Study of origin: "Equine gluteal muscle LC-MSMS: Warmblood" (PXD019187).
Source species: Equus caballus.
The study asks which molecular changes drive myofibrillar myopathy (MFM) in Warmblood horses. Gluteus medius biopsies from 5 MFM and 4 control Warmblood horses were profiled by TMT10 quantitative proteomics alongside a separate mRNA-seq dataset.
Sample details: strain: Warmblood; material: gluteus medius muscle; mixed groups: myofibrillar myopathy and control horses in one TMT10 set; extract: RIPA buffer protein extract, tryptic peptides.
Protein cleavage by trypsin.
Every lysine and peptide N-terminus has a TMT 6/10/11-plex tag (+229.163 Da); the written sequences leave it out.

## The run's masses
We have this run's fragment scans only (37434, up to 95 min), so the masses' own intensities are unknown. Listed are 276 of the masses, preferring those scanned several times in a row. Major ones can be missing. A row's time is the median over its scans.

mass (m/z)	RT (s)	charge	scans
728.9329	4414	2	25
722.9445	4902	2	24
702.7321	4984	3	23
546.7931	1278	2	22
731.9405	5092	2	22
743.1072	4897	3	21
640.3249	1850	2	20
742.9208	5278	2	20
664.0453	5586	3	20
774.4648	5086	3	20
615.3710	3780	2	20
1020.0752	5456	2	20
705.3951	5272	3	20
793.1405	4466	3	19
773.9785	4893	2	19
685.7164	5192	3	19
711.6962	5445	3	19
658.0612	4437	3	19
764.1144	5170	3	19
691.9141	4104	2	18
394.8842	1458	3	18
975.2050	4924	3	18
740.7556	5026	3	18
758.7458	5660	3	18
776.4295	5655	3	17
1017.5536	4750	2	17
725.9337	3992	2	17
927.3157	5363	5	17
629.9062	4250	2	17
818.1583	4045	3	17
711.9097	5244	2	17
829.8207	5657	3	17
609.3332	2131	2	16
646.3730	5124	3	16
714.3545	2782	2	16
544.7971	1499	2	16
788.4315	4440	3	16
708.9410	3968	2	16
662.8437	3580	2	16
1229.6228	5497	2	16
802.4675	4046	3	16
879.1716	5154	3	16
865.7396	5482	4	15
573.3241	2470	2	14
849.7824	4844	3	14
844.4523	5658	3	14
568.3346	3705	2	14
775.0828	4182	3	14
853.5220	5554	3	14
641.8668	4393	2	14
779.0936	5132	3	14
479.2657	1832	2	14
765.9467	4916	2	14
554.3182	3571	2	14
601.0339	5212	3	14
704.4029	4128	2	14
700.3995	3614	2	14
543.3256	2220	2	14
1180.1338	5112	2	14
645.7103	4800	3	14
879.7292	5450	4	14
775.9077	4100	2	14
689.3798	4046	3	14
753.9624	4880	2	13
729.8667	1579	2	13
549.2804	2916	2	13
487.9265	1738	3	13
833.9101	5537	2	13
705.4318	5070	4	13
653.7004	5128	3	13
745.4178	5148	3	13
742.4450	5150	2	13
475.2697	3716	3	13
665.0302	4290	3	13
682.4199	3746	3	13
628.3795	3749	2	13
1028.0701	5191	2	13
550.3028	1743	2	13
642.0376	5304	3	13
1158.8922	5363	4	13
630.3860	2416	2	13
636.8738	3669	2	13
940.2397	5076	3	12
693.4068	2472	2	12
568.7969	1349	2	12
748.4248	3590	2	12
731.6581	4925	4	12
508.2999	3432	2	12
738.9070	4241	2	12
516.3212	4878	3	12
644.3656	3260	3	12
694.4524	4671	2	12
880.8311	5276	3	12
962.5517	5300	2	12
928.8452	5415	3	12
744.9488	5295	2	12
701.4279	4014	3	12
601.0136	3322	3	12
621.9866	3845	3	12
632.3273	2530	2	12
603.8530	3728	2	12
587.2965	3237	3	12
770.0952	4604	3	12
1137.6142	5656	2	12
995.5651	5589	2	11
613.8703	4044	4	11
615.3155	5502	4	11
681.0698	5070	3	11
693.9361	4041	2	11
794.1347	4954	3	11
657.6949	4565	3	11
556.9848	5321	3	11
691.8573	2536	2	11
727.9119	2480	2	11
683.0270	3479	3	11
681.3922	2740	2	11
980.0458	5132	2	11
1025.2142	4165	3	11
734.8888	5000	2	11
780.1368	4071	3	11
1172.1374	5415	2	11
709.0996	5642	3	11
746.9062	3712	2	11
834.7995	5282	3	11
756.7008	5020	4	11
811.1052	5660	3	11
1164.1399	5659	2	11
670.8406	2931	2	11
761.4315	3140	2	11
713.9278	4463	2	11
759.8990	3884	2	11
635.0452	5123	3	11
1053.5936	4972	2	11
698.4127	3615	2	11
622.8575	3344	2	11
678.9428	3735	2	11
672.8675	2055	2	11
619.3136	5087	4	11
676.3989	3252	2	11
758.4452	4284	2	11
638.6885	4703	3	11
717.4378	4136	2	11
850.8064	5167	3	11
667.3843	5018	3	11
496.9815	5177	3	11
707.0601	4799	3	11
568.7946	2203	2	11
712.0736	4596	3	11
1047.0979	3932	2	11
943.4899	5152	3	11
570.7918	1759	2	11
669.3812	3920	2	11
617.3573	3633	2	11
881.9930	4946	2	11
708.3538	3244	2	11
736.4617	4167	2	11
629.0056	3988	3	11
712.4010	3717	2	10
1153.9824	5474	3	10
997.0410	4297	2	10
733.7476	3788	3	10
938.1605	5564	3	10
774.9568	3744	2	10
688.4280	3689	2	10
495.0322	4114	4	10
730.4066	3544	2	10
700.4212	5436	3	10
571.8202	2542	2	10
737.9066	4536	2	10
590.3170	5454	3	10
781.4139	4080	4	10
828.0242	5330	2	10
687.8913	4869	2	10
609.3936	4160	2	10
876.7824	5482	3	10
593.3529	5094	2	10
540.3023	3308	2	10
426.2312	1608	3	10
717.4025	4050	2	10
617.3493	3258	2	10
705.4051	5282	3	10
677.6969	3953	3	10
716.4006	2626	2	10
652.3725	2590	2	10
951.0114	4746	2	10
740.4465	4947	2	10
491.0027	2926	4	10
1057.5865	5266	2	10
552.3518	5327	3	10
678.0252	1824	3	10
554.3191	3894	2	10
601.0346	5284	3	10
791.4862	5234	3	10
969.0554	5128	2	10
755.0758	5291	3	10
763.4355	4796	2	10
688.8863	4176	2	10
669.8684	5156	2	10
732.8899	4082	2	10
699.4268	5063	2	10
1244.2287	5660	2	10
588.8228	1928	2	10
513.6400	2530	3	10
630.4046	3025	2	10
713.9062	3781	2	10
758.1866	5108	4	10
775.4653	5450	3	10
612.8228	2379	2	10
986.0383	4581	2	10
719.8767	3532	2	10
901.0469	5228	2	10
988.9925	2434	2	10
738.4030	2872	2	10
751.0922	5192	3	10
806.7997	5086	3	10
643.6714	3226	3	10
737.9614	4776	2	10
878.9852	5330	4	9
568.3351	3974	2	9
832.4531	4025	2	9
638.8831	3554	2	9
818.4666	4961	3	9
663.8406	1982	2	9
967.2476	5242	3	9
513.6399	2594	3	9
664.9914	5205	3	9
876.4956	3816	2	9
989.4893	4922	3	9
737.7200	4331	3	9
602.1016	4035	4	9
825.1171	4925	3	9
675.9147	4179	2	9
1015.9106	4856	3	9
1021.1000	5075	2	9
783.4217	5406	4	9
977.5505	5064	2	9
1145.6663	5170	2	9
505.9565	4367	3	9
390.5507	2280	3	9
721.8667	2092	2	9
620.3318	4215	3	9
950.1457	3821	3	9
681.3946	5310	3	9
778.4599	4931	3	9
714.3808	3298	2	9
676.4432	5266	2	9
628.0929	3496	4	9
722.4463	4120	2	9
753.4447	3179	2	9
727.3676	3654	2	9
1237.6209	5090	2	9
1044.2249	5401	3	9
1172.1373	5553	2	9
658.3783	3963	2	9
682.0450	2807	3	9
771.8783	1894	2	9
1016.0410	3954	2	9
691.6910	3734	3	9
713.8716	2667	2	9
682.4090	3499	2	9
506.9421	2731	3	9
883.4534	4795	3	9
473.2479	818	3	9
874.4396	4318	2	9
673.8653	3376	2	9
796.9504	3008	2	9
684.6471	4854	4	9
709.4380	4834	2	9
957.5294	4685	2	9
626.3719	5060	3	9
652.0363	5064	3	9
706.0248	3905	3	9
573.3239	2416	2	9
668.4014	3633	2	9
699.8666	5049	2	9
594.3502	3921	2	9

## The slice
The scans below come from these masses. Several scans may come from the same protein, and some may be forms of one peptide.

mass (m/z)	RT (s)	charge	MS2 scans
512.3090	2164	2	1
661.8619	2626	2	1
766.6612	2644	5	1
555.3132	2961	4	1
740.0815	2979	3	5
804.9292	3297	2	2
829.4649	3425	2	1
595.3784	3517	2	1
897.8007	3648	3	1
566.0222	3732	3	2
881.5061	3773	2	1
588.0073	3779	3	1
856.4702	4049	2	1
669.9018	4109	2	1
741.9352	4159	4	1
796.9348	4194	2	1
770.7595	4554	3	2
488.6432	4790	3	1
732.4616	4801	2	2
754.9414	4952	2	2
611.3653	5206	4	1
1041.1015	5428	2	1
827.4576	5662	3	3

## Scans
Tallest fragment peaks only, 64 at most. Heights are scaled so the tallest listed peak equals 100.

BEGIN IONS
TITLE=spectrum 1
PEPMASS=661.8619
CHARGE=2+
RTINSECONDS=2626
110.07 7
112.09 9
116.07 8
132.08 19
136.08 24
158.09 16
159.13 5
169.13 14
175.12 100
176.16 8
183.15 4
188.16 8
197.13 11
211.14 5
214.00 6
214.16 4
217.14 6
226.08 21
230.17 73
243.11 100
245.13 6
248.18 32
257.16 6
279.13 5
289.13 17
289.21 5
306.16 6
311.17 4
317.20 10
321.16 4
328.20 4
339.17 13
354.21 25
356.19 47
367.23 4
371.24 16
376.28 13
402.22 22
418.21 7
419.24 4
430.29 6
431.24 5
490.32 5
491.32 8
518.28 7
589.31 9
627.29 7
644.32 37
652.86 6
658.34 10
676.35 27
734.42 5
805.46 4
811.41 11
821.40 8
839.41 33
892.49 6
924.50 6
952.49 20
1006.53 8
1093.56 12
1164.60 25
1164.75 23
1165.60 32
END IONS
Sequence: SNSASYIPVR
ID confidence: near certain
Runners-up: none close
From: Muscular LMNA interacting protein (MLIP, F7DV91)
Identified fragments:
175.12,y1
230.17,intact tag
839.41,b6
676.35,b5
354.21,y3-NH3
136.08,imm. Y
952.49,b7
371.24,y3
158.09,y1-NH3
811.41,a6
317.20,b1
658.34,b5-H2O
112.09,imm. R-NH3
589.31,b4
1006.53,y9
821.40,b6-H2O
518.28,b3
892.49,y8
652.86,precursor-H2O^2
257.16,y2-NH3
924.50,a7
734.42,y6
431.24,b2
289.21,a1
805.46,y7

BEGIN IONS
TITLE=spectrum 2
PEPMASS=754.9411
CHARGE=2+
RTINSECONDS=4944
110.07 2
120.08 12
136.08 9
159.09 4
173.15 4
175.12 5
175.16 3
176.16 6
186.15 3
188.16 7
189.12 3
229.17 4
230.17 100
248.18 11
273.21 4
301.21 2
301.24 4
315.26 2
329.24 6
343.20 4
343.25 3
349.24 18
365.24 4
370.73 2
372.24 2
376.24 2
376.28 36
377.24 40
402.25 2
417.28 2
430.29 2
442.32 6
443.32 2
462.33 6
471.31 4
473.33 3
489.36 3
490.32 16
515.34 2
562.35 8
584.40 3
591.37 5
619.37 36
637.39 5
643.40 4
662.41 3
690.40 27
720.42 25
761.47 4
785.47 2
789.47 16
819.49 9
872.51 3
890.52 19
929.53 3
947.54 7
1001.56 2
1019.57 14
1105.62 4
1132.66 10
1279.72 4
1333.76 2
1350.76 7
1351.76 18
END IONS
Sequence: FIEAVTGWK
ID confidence: near certain
Runners-up: none close
From: Angiotensinogen (AGT, F6W4R2)
Identified fragments:
230.17,intact tag
377.24,b1
376.28,y1
619.37,b3
690.40,b4
720.42,y4
890.52,b6
349.24,a1
789.47,b5
490.32,b2
1019.57,y7
120.08,imm. F
1132.66,y8
819.49,y5
562.35,y2
947.54,b7
462.33,a2
591.37,a3
159.09,imm. W
761.47,a5
872.51,b6-H2O
662.41,a4
929.53,b7-H2O
1001.56,y7-H2O

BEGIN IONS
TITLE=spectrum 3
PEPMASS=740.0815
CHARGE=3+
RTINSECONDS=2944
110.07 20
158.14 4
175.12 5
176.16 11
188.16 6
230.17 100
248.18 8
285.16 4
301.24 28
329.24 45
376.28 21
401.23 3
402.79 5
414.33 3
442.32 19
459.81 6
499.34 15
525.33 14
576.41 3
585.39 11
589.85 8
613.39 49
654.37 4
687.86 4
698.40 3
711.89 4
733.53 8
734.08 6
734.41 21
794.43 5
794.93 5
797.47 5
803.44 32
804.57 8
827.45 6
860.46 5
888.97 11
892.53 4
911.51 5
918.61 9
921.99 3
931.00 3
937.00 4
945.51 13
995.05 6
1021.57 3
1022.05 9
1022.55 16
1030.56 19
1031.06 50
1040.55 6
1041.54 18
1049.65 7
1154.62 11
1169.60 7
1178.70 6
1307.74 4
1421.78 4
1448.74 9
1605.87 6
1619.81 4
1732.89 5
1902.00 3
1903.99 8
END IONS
Sequence: VLGNPSNEEMNAKK
ID confidence: near certain
Runners-up: none close
From: Myosin light chain 1/3, skeletal muscle isoform (MYL1, F7AX54)
Identified fragments:
230.17,intact tag
613.39,b4
329.24,b1
803.44,y10^2
301.24,a1
376.28,y1
734.41,precursor-NH3^3
442.32,b2
1022.55,b8-H2O
499.34,b3
525.33,y5^2
945.51,y13^2
585.39,a4
888.97,y12^2
918.61,y4
804.57,y3
733.53,y2
589.85,y6^2
1049.65,y5
1169.60,b9
1040.55,b8
1178.70,y6
459.81,y4^2
734.08,precursor-H2O^3
1605.87,y10
797.47,b6
911.51,b7
794.93,y10-NH3^2
402.79,y3^2
794.43,y10-H2O^2
860.46,y11^2
654.37,y7^2
937.00,y13-NH3^2
1307.74,y7
285.16,internal LGN
1421.78,y8
921.99,b13^2
414.33,a2

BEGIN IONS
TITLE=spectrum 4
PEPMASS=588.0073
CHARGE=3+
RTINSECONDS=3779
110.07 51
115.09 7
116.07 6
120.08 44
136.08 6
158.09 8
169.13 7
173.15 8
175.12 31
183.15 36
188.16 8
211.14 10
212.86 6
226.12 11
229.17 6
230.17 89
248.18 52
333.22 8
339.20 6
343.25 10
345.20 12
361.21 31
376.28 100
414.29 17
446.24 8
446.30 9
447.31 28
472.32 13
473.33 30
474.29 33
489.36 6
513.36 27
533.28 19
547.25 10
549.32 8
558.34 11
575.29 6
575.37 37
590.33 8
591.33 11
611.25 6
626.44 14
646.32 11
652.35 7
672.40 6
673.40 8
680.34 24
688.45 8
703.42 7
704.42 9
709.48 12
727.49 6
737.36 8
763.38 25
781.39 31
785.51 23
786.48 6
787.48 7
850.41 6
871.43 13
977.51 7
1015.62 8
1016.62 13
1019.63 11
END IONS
Sequence: DSTFTPVPIQAK
ID confidence: near certain
Runners-up: none close
From: Angiotensinogen (AGT, F6W4R2)
Identified fragments:
376.28,y1
230.17,intact tag
120.08,imm. F
575.37,y3
781.39,b5
447.31,y2
763.38,b5-H2O
680.34,b4
785.51,y5
533.28,b3
345.20,b1
558.34,y3-NH3
688.45,y4
977.51,b7
652.35,a4
339.20,internal PIQ

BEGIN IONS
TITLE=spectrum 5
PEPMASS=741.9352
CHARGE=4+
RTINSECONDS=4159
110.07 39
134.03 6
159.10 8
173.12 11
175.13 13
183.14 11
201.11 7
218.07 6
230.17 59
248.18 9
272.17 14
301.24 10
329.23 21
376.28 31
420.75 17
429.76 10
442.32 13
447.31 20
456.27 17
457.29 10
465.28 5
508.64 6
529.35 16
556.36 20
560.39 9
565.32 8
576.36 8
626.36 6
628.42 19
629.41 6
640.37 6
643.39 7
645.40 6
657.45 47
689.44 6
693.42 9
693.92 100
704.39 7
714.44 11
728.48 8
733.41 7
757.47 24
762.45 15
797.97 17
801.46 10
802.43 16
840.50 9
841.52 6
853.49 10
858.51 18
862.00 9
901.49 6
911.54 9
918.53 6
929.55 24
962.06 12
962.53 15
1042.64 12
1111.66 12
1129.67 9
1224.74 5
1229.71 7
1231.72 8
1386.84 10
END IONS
Sequence: VLSVETALSIQAHPNKELAEK
ID confidence: near certain
Runners-up: none close
From: Mannose-6-phosphate isomerase (MPI, A0A9L0S621)
Identified fragments:
693.92,y8^2
230.17,intact tag
110.07,imm. H
376.28,y1
929.55,b7
757.47,b5
858.51,b6
797.97,y10^2
529.35,b3
762.45,y9^2
442.32,b2
1111.66,b9-H2O
1042.64,b8
962.06,y13^2
714.44,internal NKEL
853.49,y11-NH3^2
1386.84,y8
801.46,y5-NH3
301.24,a1
840.50,b6-H2O
862.00,y11^2
1129.67,b9
911.54,b7-H2O
576.36,y3
508.64,y9^3
645.40,y7^2
689.44,y4
1224.74,b10-H2O

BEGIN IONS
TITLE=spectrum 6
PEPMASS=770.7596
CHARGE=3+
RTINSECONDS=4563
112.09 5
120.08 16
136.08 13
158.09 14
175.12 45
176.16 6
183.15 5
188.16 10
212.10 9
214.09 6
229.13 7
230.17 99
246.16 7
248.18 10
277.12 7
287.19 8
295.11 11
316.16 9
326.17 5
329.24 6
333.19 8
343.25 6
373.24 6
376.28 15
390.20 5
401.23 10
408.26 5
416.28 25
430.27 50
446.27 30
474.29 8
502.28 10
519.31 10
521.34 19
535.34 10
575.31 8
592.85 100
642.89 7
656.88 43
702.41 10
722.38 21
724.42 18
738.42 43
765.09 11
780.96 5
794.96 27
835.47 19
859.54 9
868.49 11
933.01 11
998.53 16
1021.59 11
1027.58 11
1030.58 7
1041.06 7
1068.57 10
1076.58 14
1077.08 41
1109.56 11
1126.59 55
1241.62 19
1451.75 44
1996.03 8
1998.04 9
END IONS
Sequence: GNTKPIDQYIFELSAR
ID confidence: near certain
Runners-up: none close
From: Vitamin D-binding protein (GC, F6T0P6)
Identified fragments:
592.85,b7^2
230.17,intact tag
1126.59,y9
430.27,b4^2
175.12,y1
1451.75,y12
738.42,b9^2
656.88,b8^2
446.27,y4
794.96,b10^2
722.38,y6
1241.62,y10
835.47,y7
120.08,imm. F
998.53,y8
158.09,y1-NH3
136.08,imm. Y
1109.56,y9-NH3
765.09,precursor-NH3^3
933.01,b12^2
868.49,b11^2
502.28,b3
401.23,b2
535.34,b6^2
859.54,b4
316.16,y3-NH3
287.19,b1
575.31,y5
333.19,y3
474.29,a3
277.12,internal FE
229.13,y2-NH3
246.16,y2
373.24,a2
326.17,internal PID
112.09,imm. R-NH3
390.20,internal IFE

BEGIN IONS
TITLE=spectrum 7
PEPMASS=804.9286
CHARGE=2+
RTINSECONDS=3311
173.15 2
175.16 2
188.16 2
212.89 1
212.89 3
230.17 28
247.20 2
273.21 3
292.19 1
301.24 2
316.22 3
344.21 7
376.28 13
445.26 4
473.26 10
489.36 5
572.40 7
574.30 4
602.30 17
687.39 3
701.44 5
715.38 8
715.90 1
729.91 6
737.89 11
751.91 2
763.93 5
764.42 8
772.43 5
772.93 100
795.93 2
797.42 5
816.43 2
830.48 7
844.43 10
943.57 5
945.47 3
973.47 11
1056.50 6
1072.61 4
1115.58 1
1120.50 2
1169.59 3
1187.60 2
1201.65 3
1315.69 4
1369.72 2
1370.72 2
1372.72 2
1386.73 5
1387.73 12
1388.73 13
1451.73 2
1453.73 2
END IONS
Sequence: NEEIEEM(ox)LK
ID confidence: near certain
Runners-up: none close
From: Myosin light chain 2 (MYL2, F6TL29)
Identified fragments:
772.93,precursor-CH4SO^2
230.17,intact tag
602.30,b3
376.28,y1
973.47,b6
844.43,b5
473.26,b2
715.38,b4
572.40,y3-CH4SO
344.21,b1
830.48,y5-CH4SO
1056.50,b7-CH4SO
701.44,y4-CH4SO
489.36,y2
943.57,y6-CH4SO
445.26,a2
574.30,a3
1072.61,y7-CH4SO
945.47,a6
687.39,a4
1169.59,b8-CH4SO
316.22,a1
1201.65,y8-CH4SO
816.43,a5
1120.50,b7
795.93,precursor-H2O^2

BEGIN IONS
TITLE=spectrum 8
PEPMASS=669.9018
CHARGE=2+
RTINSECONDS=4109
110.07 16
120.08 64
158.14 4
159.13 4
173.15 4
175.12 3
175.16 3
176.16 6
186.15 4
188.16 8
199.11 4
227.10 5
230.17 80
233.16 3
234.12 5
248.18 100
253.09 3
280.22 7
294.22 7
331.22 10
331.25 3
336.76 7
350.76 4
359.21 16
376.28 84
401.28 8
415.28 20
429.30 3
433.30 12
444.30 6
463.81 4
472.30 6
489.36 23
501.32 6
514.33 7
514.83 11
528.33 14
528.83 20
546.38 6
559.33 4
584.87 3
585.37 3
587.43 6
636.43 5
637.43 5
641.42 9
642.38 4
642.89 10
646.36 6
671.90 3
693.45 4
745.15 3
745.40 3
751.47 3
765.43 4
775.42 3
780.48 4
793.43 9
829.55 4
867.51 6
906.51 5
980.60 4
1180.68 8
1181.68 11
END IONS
Sequence: ELSSFIGK
ID confidence: near certain
Runners-up: none close
From: Vitamin D-binding protein (GC, F6T0P6)
Identified fragments:
376.28,y1
230.17,intact tag
120.08,imm. F
415.28,y2-H2O
359.21,b1
433.30,y2
331.22,a1
793.43,b5
867.51,y6
546.38,y3
444.30,a2
646.36,b4
472.30,b2
906.51,b6
559.33,b3
980.60,y7
780.48,y5
765.43,a5
693.45,y4
775.42,b5-H2O

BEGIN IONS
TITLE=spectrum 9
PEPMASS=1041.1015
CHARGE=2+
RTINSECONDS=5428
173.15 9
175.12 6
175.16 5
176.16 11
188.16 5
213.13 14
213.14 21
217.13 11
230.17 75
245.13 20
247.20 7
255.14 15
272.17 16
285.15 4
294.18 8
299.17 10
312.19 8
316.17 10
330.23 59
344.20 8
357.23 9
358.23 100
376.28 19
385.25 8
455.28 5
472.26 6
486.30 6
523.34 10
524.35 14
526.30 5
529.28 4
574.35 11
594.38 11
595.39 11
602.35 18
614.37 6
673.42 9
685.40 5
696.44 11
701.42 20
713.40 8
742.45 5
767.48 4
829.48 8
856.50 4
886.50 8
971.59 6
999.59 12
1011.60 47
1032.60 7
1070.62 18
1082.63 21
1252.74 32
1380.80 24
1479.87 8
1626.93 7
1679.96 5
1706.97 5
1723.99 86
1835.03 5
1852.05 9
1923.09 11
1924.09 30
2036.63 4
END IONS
Sequence: QPFVQGLAPFAPITLPR
ID confidence: near certain
Runners-up: none close
From: Angiotensinogen (AGT, F6W4R2)
Identified fragments:
358.23,b1
1723.99,y16
230.17,intact tag
330.23,a1
1011.60,y9
1252.74,y12
1380.80,y13
1082.63,y10
701.42,b4
245.13,internal PF
1070.62,b8
602.35,b3
272.17,y2
255.14,y2-NH3
999.59,b7
217.13,internal PF-CO
696.44,y6
574.35,a3
299.17,internal QGL
316.17,internal APF
673.42,a4
1479.87,y14
829.48,b5
344.20,internal PFV
312.19,internal PIT
294.18,internal PIT-H2O
886.50,b6
385.25,y3
1032.60,precursor-NH3^2
1626.93,y15
971.59,a7
472.26,internal PFVQ
175.12,y1
486.30,y4
526.30,internal PFAPI
455.28,b2
1706.97,y16-NH3
285.15,internal VQG
529.28,internal PFVQG
767.48,y7

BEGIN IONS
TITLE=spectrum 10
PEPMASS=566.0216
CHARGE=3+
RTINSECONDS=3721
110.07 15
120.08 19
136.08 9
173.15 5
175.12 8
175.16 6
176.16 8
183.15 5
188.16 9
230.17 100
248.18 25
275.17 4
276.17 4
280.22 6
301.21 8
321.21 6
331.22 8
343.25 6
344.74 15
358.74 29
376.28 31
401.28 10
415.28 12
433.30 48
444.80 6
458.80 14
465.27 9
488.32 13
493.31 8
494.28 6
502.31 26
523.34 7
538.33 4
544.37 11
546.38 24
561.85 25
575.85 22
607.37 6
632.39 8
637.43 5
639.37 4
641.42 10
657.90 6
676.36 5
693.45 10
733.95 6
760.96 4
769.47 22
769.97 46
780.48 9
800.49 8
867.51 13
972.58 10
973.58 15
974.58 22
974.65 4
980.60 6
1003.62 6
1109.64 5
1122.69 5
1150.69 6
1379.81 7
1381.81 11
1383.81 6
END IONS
Relative to scan 8, this peptide measures about 357.25 Da heavier. Shared peaks include that scan's y1, y2, y3, y4, y5, y6 and y7. Moved by the same mass: scan 8's b4 to 1003.62 (b5 here), b5 to 1150.69 (b6 here).
Sequence: KELSSFIGK
ID confidence: near certain
Runners-up: none close
From: Vitamin D-binding protein (GC, F6T0P6)
Identified fragments:
230.17,intact tag
433.30,y2
376.28,y1
358.74,b2^2
502.31,b5^2
546.38,y3
575.85,b6^2
120.08,imm. F
458.80,b4^2
867.51,y6
415.28,b3^2
693.45,y4
780.48,y5
632.39,b7^2
493.31,b5-H2O^2
1003.62,b5
1150.69,b6
980.60,y7
1109.64,y8
1122.69,a6

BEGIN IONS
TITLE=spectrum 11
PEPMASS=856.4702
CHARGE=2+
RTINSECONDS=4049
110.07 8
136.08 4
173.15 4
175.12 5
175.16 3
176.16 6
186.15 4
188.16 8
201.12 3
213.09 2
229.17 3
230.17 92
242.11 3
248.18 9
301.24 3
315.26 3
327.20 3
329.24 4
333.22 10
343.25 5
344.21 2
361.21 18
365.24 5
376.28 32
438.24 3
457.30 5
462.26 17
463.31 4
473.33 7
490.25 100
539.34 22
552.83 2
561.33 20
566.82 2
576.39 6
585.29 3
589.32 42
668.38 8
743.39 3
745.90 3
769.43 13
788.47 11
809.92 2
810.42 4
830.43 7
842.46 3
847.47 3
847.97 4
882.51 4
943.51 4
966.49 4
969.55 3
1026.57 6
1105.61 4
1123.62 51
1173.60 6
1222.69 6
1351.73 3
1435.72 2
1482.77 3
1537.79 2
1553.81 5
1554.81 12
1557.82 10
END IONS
Sequence: MEVPGSITEYK
ID confidence: near certain
Runners-up: none close
From: Mannose-6-phosphate isomerase (MPI, A0A9L0S621)
Identified fragments:
490.25,b2
230.17,intact tag
1123.62,y8
589.32,b3
376.28,y1
539.34,y2
561.33,a3
361.21,b1
462.26,a2
769.43,y4
333.22,a1
668.38,y3
830.43,b6
1026.57,y7
1222.69,y9
1173.60,b9
1105.61,y8-H2O
847.97,precursor-H2O^2+i
943.51,b7
136.08,imm. Y
882.51,y5
242.11,internal PGS
743.39,b5
847.47,precursor-H2O^2
969.55,y6
585.29,internal PGSITE
1351.73,y10
201.12,internal SI

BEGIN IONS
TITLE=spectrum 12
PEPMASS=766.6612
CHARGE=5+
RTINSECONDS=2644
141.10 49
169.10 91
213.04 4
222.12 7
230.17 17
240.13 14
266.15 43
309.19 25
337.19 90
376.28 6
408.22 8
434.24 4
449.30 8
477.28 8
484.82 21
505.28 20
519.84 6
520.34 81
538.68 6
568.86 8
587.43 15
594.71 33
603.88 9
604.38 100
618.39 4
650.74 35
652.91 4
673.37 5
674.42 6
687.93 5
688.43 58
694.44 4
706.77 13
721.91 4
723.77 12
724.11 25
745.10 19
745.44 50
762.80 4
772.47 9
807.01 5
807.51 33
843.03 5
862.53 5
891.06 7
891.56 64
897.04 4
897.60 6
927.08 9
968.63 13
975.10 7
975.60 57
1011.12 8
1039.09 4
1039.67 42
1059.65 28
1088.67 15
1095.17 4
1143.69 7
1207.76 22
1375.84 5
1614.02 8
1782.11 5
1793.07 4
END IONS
Sequence: KPAAAAAPAPAPAPAPAPAPAPAKPKEEK
ID confidence: near certain
Runners-up: none close
From: Myosin light chain 1/3, skeletal muscle isoform (MYL1, F7AX54)
Identified fragments:
604.38,b9^2
169.10,internal PA
337.19,internal APAP
520.34,b7^2
891.56,y10^2
688.43,b11^2
975.60,y12^2
141.10,internal PA-CO
266.15,internal PAP
1039.67,b7
650.74,y12^3
594.71,y10^3
807.51,y8^2
1059.65,y14^2
1207.76,b9
484.82,b6^2
505.28,internal PAPAPA
230.17,intact tag
1088.67,y5
587.43,b1
240.13,internal PAA
968.63,b6
706.77,y14^3
772.47,b13^2
927.08,y11^2
449.30,b5^2
568.86,b8^2
1614.02,y8
1011.12,y13^2
1143.69,y16^2
674.42,y13^3
538.68,y8^3
376.28,y1
897.60,b5
1375.84,b11
843.03,y9^2
1782.11,y10
762.80,y16^3
434.24,internal PAPAP
618.39,y11^3
652.91,b10^2
694.44,internal PAPAK
1095.17,y15^2

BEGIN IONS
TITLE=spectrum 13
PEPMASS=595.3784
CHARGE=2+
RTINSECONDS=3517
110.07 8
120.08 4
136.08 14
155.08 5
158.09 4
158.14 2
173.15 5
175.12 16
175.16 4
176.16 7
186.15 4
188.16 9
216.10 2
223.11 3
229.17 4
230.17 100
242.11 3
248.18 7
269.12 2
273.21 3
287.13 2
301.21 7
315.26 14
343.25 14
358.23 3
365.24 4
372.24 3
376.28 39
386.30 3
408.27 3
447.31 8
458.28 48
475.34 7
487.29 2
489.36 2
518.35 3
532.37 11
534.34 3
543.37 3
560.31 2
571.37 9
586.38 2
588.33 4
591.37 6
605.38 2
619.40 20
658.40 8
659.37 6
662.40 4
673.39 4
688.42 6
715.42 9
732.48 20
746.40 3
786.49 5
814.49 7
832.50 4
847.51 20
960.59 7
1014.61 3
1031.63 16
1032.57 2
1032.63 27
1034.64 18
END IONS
Sequence: IDISGVK
ID confidence: near certain
Runners-up: none close
From: 60S ribosomal protein L6 (A0A9L0TLM5)
Identified fragments:
230.17,intact tag
458.28,b2
376.28,y1
847.51,y6
619.40,y4
732.48,y5
343.25,b1
315.26,a1
532.37,y3
715.42,b5
571.37,b3
658.40,b4
814.49,b6
475.34,y2
786.49,a6
543.37,a3
358.23,y5-NH3^2
586.38,precursor-H2O^2

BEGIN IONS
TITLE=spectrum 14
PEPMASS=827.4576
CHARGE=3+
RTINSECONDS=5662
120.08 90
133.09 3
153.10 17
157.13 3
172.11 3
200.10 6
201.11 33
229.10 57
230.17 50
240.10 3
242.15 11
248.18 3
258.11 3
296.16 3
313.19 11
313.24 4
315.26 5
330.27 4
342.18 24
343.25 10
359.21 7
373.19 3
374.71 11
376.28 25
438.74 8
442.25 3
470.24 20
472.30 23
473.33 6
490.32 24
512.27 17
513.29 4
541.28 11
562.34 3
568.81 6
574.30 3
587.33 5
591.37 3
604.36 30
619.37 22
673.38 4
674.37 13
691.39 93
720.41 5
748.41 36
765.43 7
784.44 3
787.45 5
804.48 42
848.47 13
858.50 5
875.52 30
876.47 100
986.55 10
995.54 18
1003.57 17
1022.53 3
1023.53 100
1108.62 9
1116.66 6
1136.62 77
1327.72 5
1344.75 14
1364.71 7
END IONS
Sequence: IEFEQFLPMLQAISNNK
ID confidence: near certain
Runners-up: none close
From: Myosin light chain 1/3, skeletal muscle isoform (MYL1, F7AX54)
Identified fragments:
1023.53,b6
876.47,b5
691.39,y4
120.08,imm. F
1136.62,b7
229.10,internal PM
230.17,intact tag
804.48,y5
748.41,b4
201.11,internal PM-CO
604.36,y3
875.52,y6
376.28,y1
342.18,internal LPM
490.32,y2
472.30,b2
619.37,b3
470.24,internal PMLQ
995.54,a6
1003.57,y7
1344.75,y10
848.47,a5
674.37,y4-NH3
541.28,internal PMLQA
242.15,internal LQ
313.19,internal LQA
986.55,y7-NH3
343.25,b1
1108.62,a7
1364.71,b9
1116.66,y8
200.10,internal QA
720.41,y11-H2O^2
787.45,y5-NH3
315.26,a1
587.33,y3-NH3
1327.72,y10-NH3
673.38,y4-H2O
172.11,internal QA-CO
373.19,internal MLQ
240.10,internal EQ-H2O
591.37,a3
258.11,internal EQ

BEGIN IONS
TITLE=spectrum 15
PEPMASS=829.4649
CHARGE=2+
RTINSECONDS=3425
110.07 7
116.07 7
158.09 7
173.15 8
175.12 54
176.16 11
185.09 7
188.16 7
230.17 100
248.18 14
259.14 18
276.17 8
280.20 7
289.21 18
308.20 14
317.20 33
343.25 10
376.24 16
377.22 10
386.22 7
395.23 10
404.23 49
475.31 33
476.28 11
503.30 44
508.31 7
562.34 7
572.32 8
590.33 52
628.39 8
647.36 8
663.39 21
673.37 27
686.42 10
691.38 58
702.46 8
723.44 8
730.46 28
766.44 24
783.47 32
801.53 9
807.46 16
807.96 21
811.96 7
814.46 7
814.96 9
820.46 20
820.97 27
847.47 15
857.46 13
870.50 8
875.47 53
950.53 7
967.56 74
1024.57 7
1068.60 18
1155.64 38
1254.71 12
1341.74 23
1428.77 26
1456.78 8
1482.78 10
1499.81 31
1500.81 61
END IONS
Sequence: SSVSTPSPPISLTR
ID confidence: near certain
Runners-up: none close
From: Muscular LMNA interacting protein (MLIP, F7DV91)
Identified fragments:
230.17,intact tag
967.56,y9
691.38,b5
175.12,y1
875.47,b7
590.33,b4
404.23,b2
503.30,b3
1155.64,y11
317.20,b1
475.31,a3
783.47,y7
673.37,b5-H2O
820.97,precursor-H2O^2+i
766.44,y7-NH3
1341.74,y13
663.39,a5
820.46,precursor-H2O^2
289.21,a1
1068.60,y10
259.14,y2-NH3
376.24,a2
847.47,a7
308.20,internal PPI
857.46,b7-H2O
1254.71,y12
476.28,y4
686.42,y6
395.23,internal SPPI
870.50,y8
276.17,y2
572.32,b4-H2O
386.22,b2-H2O
158.09,y1-NH3
185.09,internal PS
508.31,internal PPISL
950.53,y9-NH3
562.34,a4

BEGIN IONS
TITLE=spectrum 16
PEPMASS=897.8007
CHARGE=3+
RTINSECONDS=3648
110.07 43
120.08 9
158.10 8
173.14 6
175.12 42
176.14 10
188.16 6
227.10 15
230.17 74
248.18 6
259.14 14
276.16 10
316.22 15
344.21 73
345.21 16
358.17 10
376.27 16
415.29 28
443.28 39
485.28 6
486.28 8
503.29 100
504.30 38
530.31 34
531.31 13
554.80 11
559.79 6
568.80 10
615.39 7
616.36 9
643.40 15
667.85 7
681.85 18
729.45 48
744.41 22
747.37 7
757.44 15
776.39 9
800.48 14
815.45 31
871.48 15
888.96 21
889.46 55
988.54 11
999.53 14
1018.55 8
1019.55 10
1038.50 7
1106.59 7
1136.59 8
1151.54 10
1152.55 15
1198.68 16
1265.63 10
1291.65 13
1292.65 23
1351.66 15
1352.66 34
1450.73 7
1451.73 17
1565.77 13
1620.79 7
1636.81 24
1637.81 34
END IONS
Sequence: GTDLQAPSHPEMPLGMAPQQK
ID confidence: near certain
Runners-up: none close
From: Muscular LMNA interacting protein (MLIP, F7DV91)
Identified fragments:
230.17,intact tag
729.45,y4
110.07,imm. H
815.45,b6
744.41,b5
681.85,b11^2
1198.68,y9
800.48,y5
999.53,b8
988.54,y7
568.80,b9^2
1136.59,b9
747.37,b12^2
559.79,b9-H2O^2
Likely interfering peptide: NVSLNNFSADQVTR (2+), giving y1 175.12, y2 276.16, b2 443.28, y4 503.29, b3 530.31, b4 643.40, b5 757.44, y7 776.39, b6 871.48, b7 1018.55, y10 1151.54, b10 1291.65, y12 1351.66, y13 1450.73

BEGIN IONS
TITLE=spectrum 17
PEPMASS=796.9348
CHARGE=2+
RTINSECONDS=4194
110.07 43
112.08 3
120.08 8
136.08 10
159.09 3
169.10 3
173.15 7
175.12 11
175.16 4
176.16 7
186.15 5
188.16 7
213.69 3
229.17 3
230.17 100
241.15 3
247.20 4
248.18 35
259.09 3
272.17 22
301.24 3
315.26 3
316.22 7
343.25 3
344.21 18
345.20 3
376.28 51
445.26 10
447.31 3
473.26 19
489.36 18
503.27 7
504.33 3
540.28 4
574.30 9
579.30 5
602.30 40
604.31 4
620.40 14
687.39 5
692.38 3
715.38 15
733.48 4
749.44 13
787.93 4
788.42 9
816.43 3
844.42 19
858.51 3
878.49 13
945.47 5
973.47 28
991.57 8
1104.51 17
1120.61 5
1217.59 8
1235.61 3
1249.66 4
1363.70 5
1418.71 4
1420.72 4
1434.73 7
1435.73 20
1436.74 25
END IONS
Against scan 7, the neutral mass is about 15.99 Da lighter. The peaks in common include scan 7's b1, b2, b3, b4, b5, b6, y1 and y2. Shifted by that mass: scan 7's b7 to 1104.51.
Sequence: NEEIEEMLK
ID confidence: near certain
Runners-up: none close
From: Myosin light chain 2 (MYL2, F6TL29)
Identified fragments:
230.17,intact tag
376.28,y1
602.30,b3
973.47,b6
844.42,b5
473.26,b2
489.36,y2
344.21,b1
1104.51,b7
715.38,b4
620.40,y3
749.44,y4
878.49,y5
445.26,a2
788.42,precursor-NH3^2
574.30,a3
1217.59,b8
991.57,y6
316.22,a1
945.47,a6
1120.61,y7
687.39,a4
1249.66,y8
787.93,precursor-H2O^2
816.43,a5
259.09,internal EE

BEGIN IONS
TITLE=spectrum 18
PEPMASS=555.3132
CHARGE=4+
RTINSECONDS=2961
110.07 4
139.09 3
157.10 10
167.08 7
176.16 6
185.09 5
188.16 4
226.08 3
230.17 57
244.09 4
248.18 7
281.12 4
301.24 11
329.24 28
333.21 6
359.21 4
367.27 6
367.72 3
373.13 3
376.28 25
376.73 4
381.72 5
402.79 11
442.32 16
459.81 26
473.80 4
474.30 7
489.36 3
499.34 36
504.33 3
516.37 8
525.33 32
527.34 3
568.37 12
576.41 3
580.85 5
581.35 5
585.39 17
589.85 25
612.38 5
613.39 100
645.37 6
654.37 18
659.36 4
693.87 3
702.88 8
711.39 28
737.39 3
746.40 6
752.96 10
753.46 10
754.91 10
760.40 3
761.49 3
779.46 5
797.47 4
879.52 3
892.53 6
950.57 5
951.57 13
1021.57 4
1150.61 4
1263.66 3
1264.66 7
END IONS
Same neutral mass as scan 3, in a different charge state and at about the same time. Shared peaks include scan 3's b4, b6, y1, y3^2, y4^2, y5^2, y6^2 and y7^2.
Sequence: VLGNPSNEEMNAKK
ID confidence: near certain
Runners-up: none close
From: Myosin light chain 1/3, skeletal muscle isoform (MYL1, F7AX54)
Identified fragments:
613.39,b4
230.17,intact tag
499.34,b3
525.33,y5^2
329.24,b1
711.39,y8^2
459.81,y4^2
376.28,y1
589.85,y6^2
654.37,y7^2
585.39,a4
442.32,b2
402.79,y3^2
301.24,a1
754.91,y9^2
157.10,internal PS-CO
702.88,y8-NH3^2
167.08,internal PS-H2O
645.37,y7-H2O^2
746.40,y9-NH3^2
367.27,y2^2
580.85,y6-H2O^2
581.35,y6-H2O^2+i
779.46,b6-H2O
185.09,internal PS
797.47,b6
244.09,internal NE
373.13,internal NEE
226.08,internal NE-H2O

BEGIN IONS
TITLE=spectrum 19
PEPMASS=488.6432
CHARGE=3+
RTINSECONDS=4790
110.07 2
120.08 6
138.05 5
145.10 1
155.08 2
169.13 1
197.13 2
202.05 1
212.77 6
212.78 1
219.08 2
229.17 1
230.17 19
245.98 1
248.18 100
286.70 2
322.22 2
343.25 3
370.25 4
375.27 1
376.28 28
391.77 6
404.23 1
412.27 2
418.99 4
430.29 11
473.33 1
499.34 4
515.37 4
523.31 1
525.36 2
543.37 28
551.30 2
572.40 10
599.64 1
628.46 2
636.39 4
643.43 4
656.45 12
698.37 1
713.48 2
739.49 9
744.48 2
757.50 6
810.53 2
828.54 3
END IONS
Sequence: LSLLTAM(ox)LK
ID confidence: near certain
Runners-up: none close
From: Muscular LMNA interacting protein (MLIP, F7DV91)
Identified fragments:
543.37,b3
376.28,y1
230.17,intact tag
656.45,b4
430.29,b2
572.40,y3-CH4SO
739.49,b5-H2O
757.50,b5
643.43,y4-CH4SO
515.37,a3
636.39,y3
343.25,b1
828.54,b6
744.48,y5-CH4SO
525.36,b3-H2O
412.27,b2-H2O
628.46,a4
810.53,b6-H2O

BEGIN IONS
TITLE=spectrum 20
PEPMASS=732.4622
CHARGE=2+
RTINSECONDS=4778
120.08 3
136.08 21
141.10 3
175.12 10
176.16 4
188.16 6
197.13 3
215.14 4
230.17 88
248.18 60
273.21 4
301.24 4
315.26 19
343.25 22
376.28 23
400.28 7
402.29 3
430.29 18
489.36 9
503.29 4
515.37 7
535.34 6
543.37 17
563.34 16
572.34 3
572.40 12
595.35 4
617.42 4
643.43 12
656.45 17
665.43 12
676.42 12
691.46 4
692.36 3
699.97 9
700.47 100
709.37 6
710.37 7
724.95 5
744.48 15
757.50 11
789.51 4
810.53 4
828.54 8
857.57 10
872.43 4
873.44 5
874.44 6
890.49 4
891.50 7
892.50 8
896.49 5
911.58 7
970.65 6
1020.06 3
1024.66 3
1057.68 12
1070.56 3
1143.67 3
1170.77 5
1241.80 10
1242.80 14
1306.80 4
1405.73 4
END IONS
The same neutral mass as scan 19, at another charge and at about the same time. Shared peaks include that scan's b1, b2, b3, b4, b5, b6 and y1.
Sequence: LSLLTAM(ox)LK
ID confidence: near certain
Runners-up: none close
From: Muscular LMNA interacting protein (MLIP, F7DV91)
Identified fragments:
700.47,precursor-CH4SO^2
230.17,intact tag
376.28,y1
343.25,b1
315.26,a1
430.29,b2
656.45,b4
543.37,b3
744.48,y5-CH4SO
643.43,y4-CH4SO
1057.68,y8-CH4SO
572.40,y3-CH4SO
757.50,b5
857.57,y6-CH4SO
489.36,y2
828.54,b6
515.37,a3
911.58,b7-CH4SO
970.65,y7-CH4SO
810.53,b6-H2O
1024.66,b8-CH4SO
402.29,a2

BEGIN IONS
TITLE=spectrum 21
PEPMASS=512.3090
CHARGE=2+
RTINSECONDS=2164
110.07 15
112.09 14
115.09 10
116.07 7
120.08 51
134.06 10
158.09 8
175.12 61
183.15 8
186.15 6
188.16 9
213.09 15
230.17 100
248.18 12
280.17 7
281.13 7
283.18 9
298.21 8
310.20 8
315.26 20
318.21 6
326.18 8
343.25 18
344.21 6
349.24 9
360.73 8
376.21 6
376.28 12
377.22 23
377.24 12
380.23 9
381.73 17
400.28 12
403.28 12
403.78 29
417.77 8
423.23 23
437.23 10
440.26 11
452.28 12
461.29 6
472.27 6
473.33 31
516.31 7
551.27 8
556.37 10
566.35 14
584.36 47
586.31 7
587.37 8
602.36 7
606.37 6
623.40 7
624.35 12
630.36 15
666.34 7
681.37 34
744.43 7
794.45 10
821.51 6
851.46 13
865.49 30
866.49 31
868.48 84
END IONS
Sequence: LGPSPPAR
ID confidence: near certain
Runners-up: none close
From: Muscular LMNA interacting protein (MLIP, F7DV91)
Identified fragments:
230.17,intact tag
175.12,y1
584.36,b4
681.37,y7
423.23,y4-NH3
315.26,a1
343.25,b1
112.09,imm. R-NH3
566.35,b4-H2O
400.28,b2
624.35,y6
440.26,y4
556.37,a4
158.09,y1-NH3
326.18,y3-NH3

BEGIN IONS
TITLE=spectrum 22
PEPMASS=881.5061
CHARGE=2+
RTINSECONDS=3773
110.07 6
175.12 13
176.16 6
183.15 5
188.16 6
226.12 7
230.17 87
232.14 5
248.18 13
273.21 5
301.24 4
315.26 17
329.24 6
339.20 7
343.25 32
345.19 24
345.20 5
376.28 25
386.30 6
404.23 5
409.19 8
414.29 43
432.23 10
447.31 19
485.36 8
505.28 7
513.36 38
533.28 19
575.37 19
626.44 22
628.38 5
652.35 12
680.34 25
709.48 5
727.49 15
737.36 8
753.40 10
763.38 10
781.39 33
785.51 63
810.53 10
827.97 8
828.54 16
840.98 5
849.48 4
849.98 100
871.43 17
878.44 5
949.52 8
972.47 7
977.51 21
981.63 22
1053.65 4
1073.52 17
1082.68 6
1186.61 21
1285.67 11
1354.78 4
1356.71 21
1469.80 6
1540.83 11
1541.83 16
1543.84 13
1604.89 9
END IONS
Same neutral mass as scan 4, in a different charge state and at about the same time. The peaks in common include scan 4's b3, b4, b5, b7, y1, y2, y3 and y5.
Sequence: DSTFTPVPIQAK
ID confidence: near certain
Runners-up: none close
From: Angiotensinogen (AGT, F6W4R2)
Identified fragments:
230.17,intact tag
785.51,y5
781.39,b5
680.34,b4
376.28,y1
981.63,y7
977.51,b7
447.31,y2
575.37,y3
533.28,b3
652.35,a4
763.38,b5-H2O
432.23,b2
753.40,a5
949.52,a7
339.20,internal PIQ
505.28,a3
1082.68,y8
345.20,b1
404.23,a2
878.44,b6

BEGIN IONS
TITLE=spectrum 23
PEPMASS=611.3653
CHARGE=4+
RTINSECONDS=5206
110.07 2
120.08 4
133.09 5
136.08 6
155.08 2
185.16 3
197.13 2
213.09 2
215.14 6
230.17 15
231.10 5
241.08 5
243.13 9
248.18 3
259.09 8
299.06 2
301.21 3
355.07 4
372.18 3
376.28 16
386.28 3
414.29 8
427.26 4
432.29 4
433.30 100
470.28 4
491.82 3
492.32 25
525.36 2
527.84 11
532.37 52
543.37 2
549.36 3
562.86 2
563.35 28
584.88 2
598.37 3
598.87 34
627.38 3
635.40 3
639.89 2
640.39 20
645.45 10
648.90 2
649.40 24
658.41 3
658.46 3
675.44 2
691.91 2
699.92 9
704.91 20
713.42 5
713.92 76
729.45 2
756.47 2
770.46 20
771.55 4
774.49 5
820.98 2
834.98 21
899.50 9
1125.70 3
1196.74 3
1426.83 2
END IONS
Sequence: AKLPDAAATELEELVGK
ID confidence: near certain
Runners-up: none close
From: Vitamin D-binding protein (GC, F6T0P6)
Identified fragments:
433.30,y2
713.92,b10^2
532.37,y3
598.87,b8^2
563.35,b7^2
492.32,b5^2
649.40,b9^2
834.98,b12^2
704.91,b10-H2O^2
770.46,b11^2
640.39,b9-H2O^2
376.28,y1
230.17,intact tag
527.84,b6^2
645.45,y4
243.13,internal EL
899.50,b13^2
259.09,internal EE
215.14,internal EL-CO
231.10,internal TE
241.08,internal EE-H2O
774.49,y5
771.55,b3
301.21,b1
1196.74,b8
386.28,b3^2
372.18,internal ELE
658.46,b2
1125.70,b7
213.09,internal PD
1426.83,b10

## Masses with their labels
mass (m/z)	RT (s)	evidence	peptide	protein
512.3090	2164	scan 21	LGPSPPAR	MLIP
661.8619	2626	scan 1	SNSASYIPVR	MLIP
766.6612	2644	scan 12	KPAAAAAPAPAPAPAPAPAPAPAKPKEEK	MYL1
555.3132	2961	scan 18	VLGNPSNEEMNAKK	MYL1
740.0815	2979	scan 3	VLGNPSNEEMNAKK	MYL1
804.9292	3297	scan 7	NEEIEEM(ox)LK	MYL2
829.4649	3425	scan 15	SSVSTPSPPISLTR	MLIP
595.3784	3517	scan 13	IDISGVK	60S ribosomal protein L6 (A0A9L0TLM5)
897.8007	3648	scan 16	GTDLQAPSHPEMPLGMAPQQK	MLIP
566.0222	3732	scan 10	KELSSFIGK	Vitamin D-binding protein (F6T0P6)
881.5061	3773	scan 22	DSTFTPVPIQAK	AGT
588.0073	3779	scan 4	DSTFTPVPIQAK	AGT
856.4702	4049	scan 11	MEVPGSITEYK	MPI
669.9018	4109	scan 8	ELSSFIGK	Vitamin D-binding protein (F6T0P6)
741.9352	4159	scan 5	VLSVETALSIQAHPNKELAEK	MPI
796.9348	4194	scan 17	NEEIEEMLK	MYL2
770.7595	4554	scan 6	GNTKPIDQYIFELSAR	Vitamin D-binding protein (F6T0P6)
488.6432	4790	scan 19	LSLLTAM(ox)LK	MLIP
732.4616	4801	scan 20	LSLLTAM(ox)LK	MLIP
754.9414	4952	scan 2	FIEAVTGWK	AGT
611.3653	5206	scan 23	AKLPDAAATELEELVGK	Vitamin D-binding protein (F6T0P6)
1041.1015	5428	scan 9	QPFVQGLAPFAPITLPR	AGT
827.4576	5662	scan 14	IEFEQFLPMLQAISNNK	MYL1

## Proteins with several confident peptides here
- Scans 1, 15, 16, 19, 20 and 21: 5 peptides of Muscular LMNA interacting protein (MLIP, F7DV91). These scans cover residues 181-201, 347-356, 403-411, 647-654 and 694-707 of its 1030 residues.
- Scans 2, 4, 9 and 22: 3 peptides of Angiotensinogen (AGT, F6W4R2). These scans cover residues 80-91, 236-252 and 270-278 of its 499 residues.
- Scans 3, 12, 14 and 18: 3 peptides of Myosin light chain 1/3, skeletal muscle isoform (MYL1, F7AX54). These scans cover residues 9-37 and 94-124 of its 194 residues.
- Scans 5 and 11: 2 peptides of Mannose-6-phosphate isomerase (MPI, A0A9L0S621). These scans cover residues 144-164 and 394-404 of its 467 residues.
- Scans 6, 8, 10 and 23: 4 peptides of Vitamin D-binding protein (GC, F6T0P6). These scans cover residues 352-367, 408-416 and 442-458 of its 488 residues.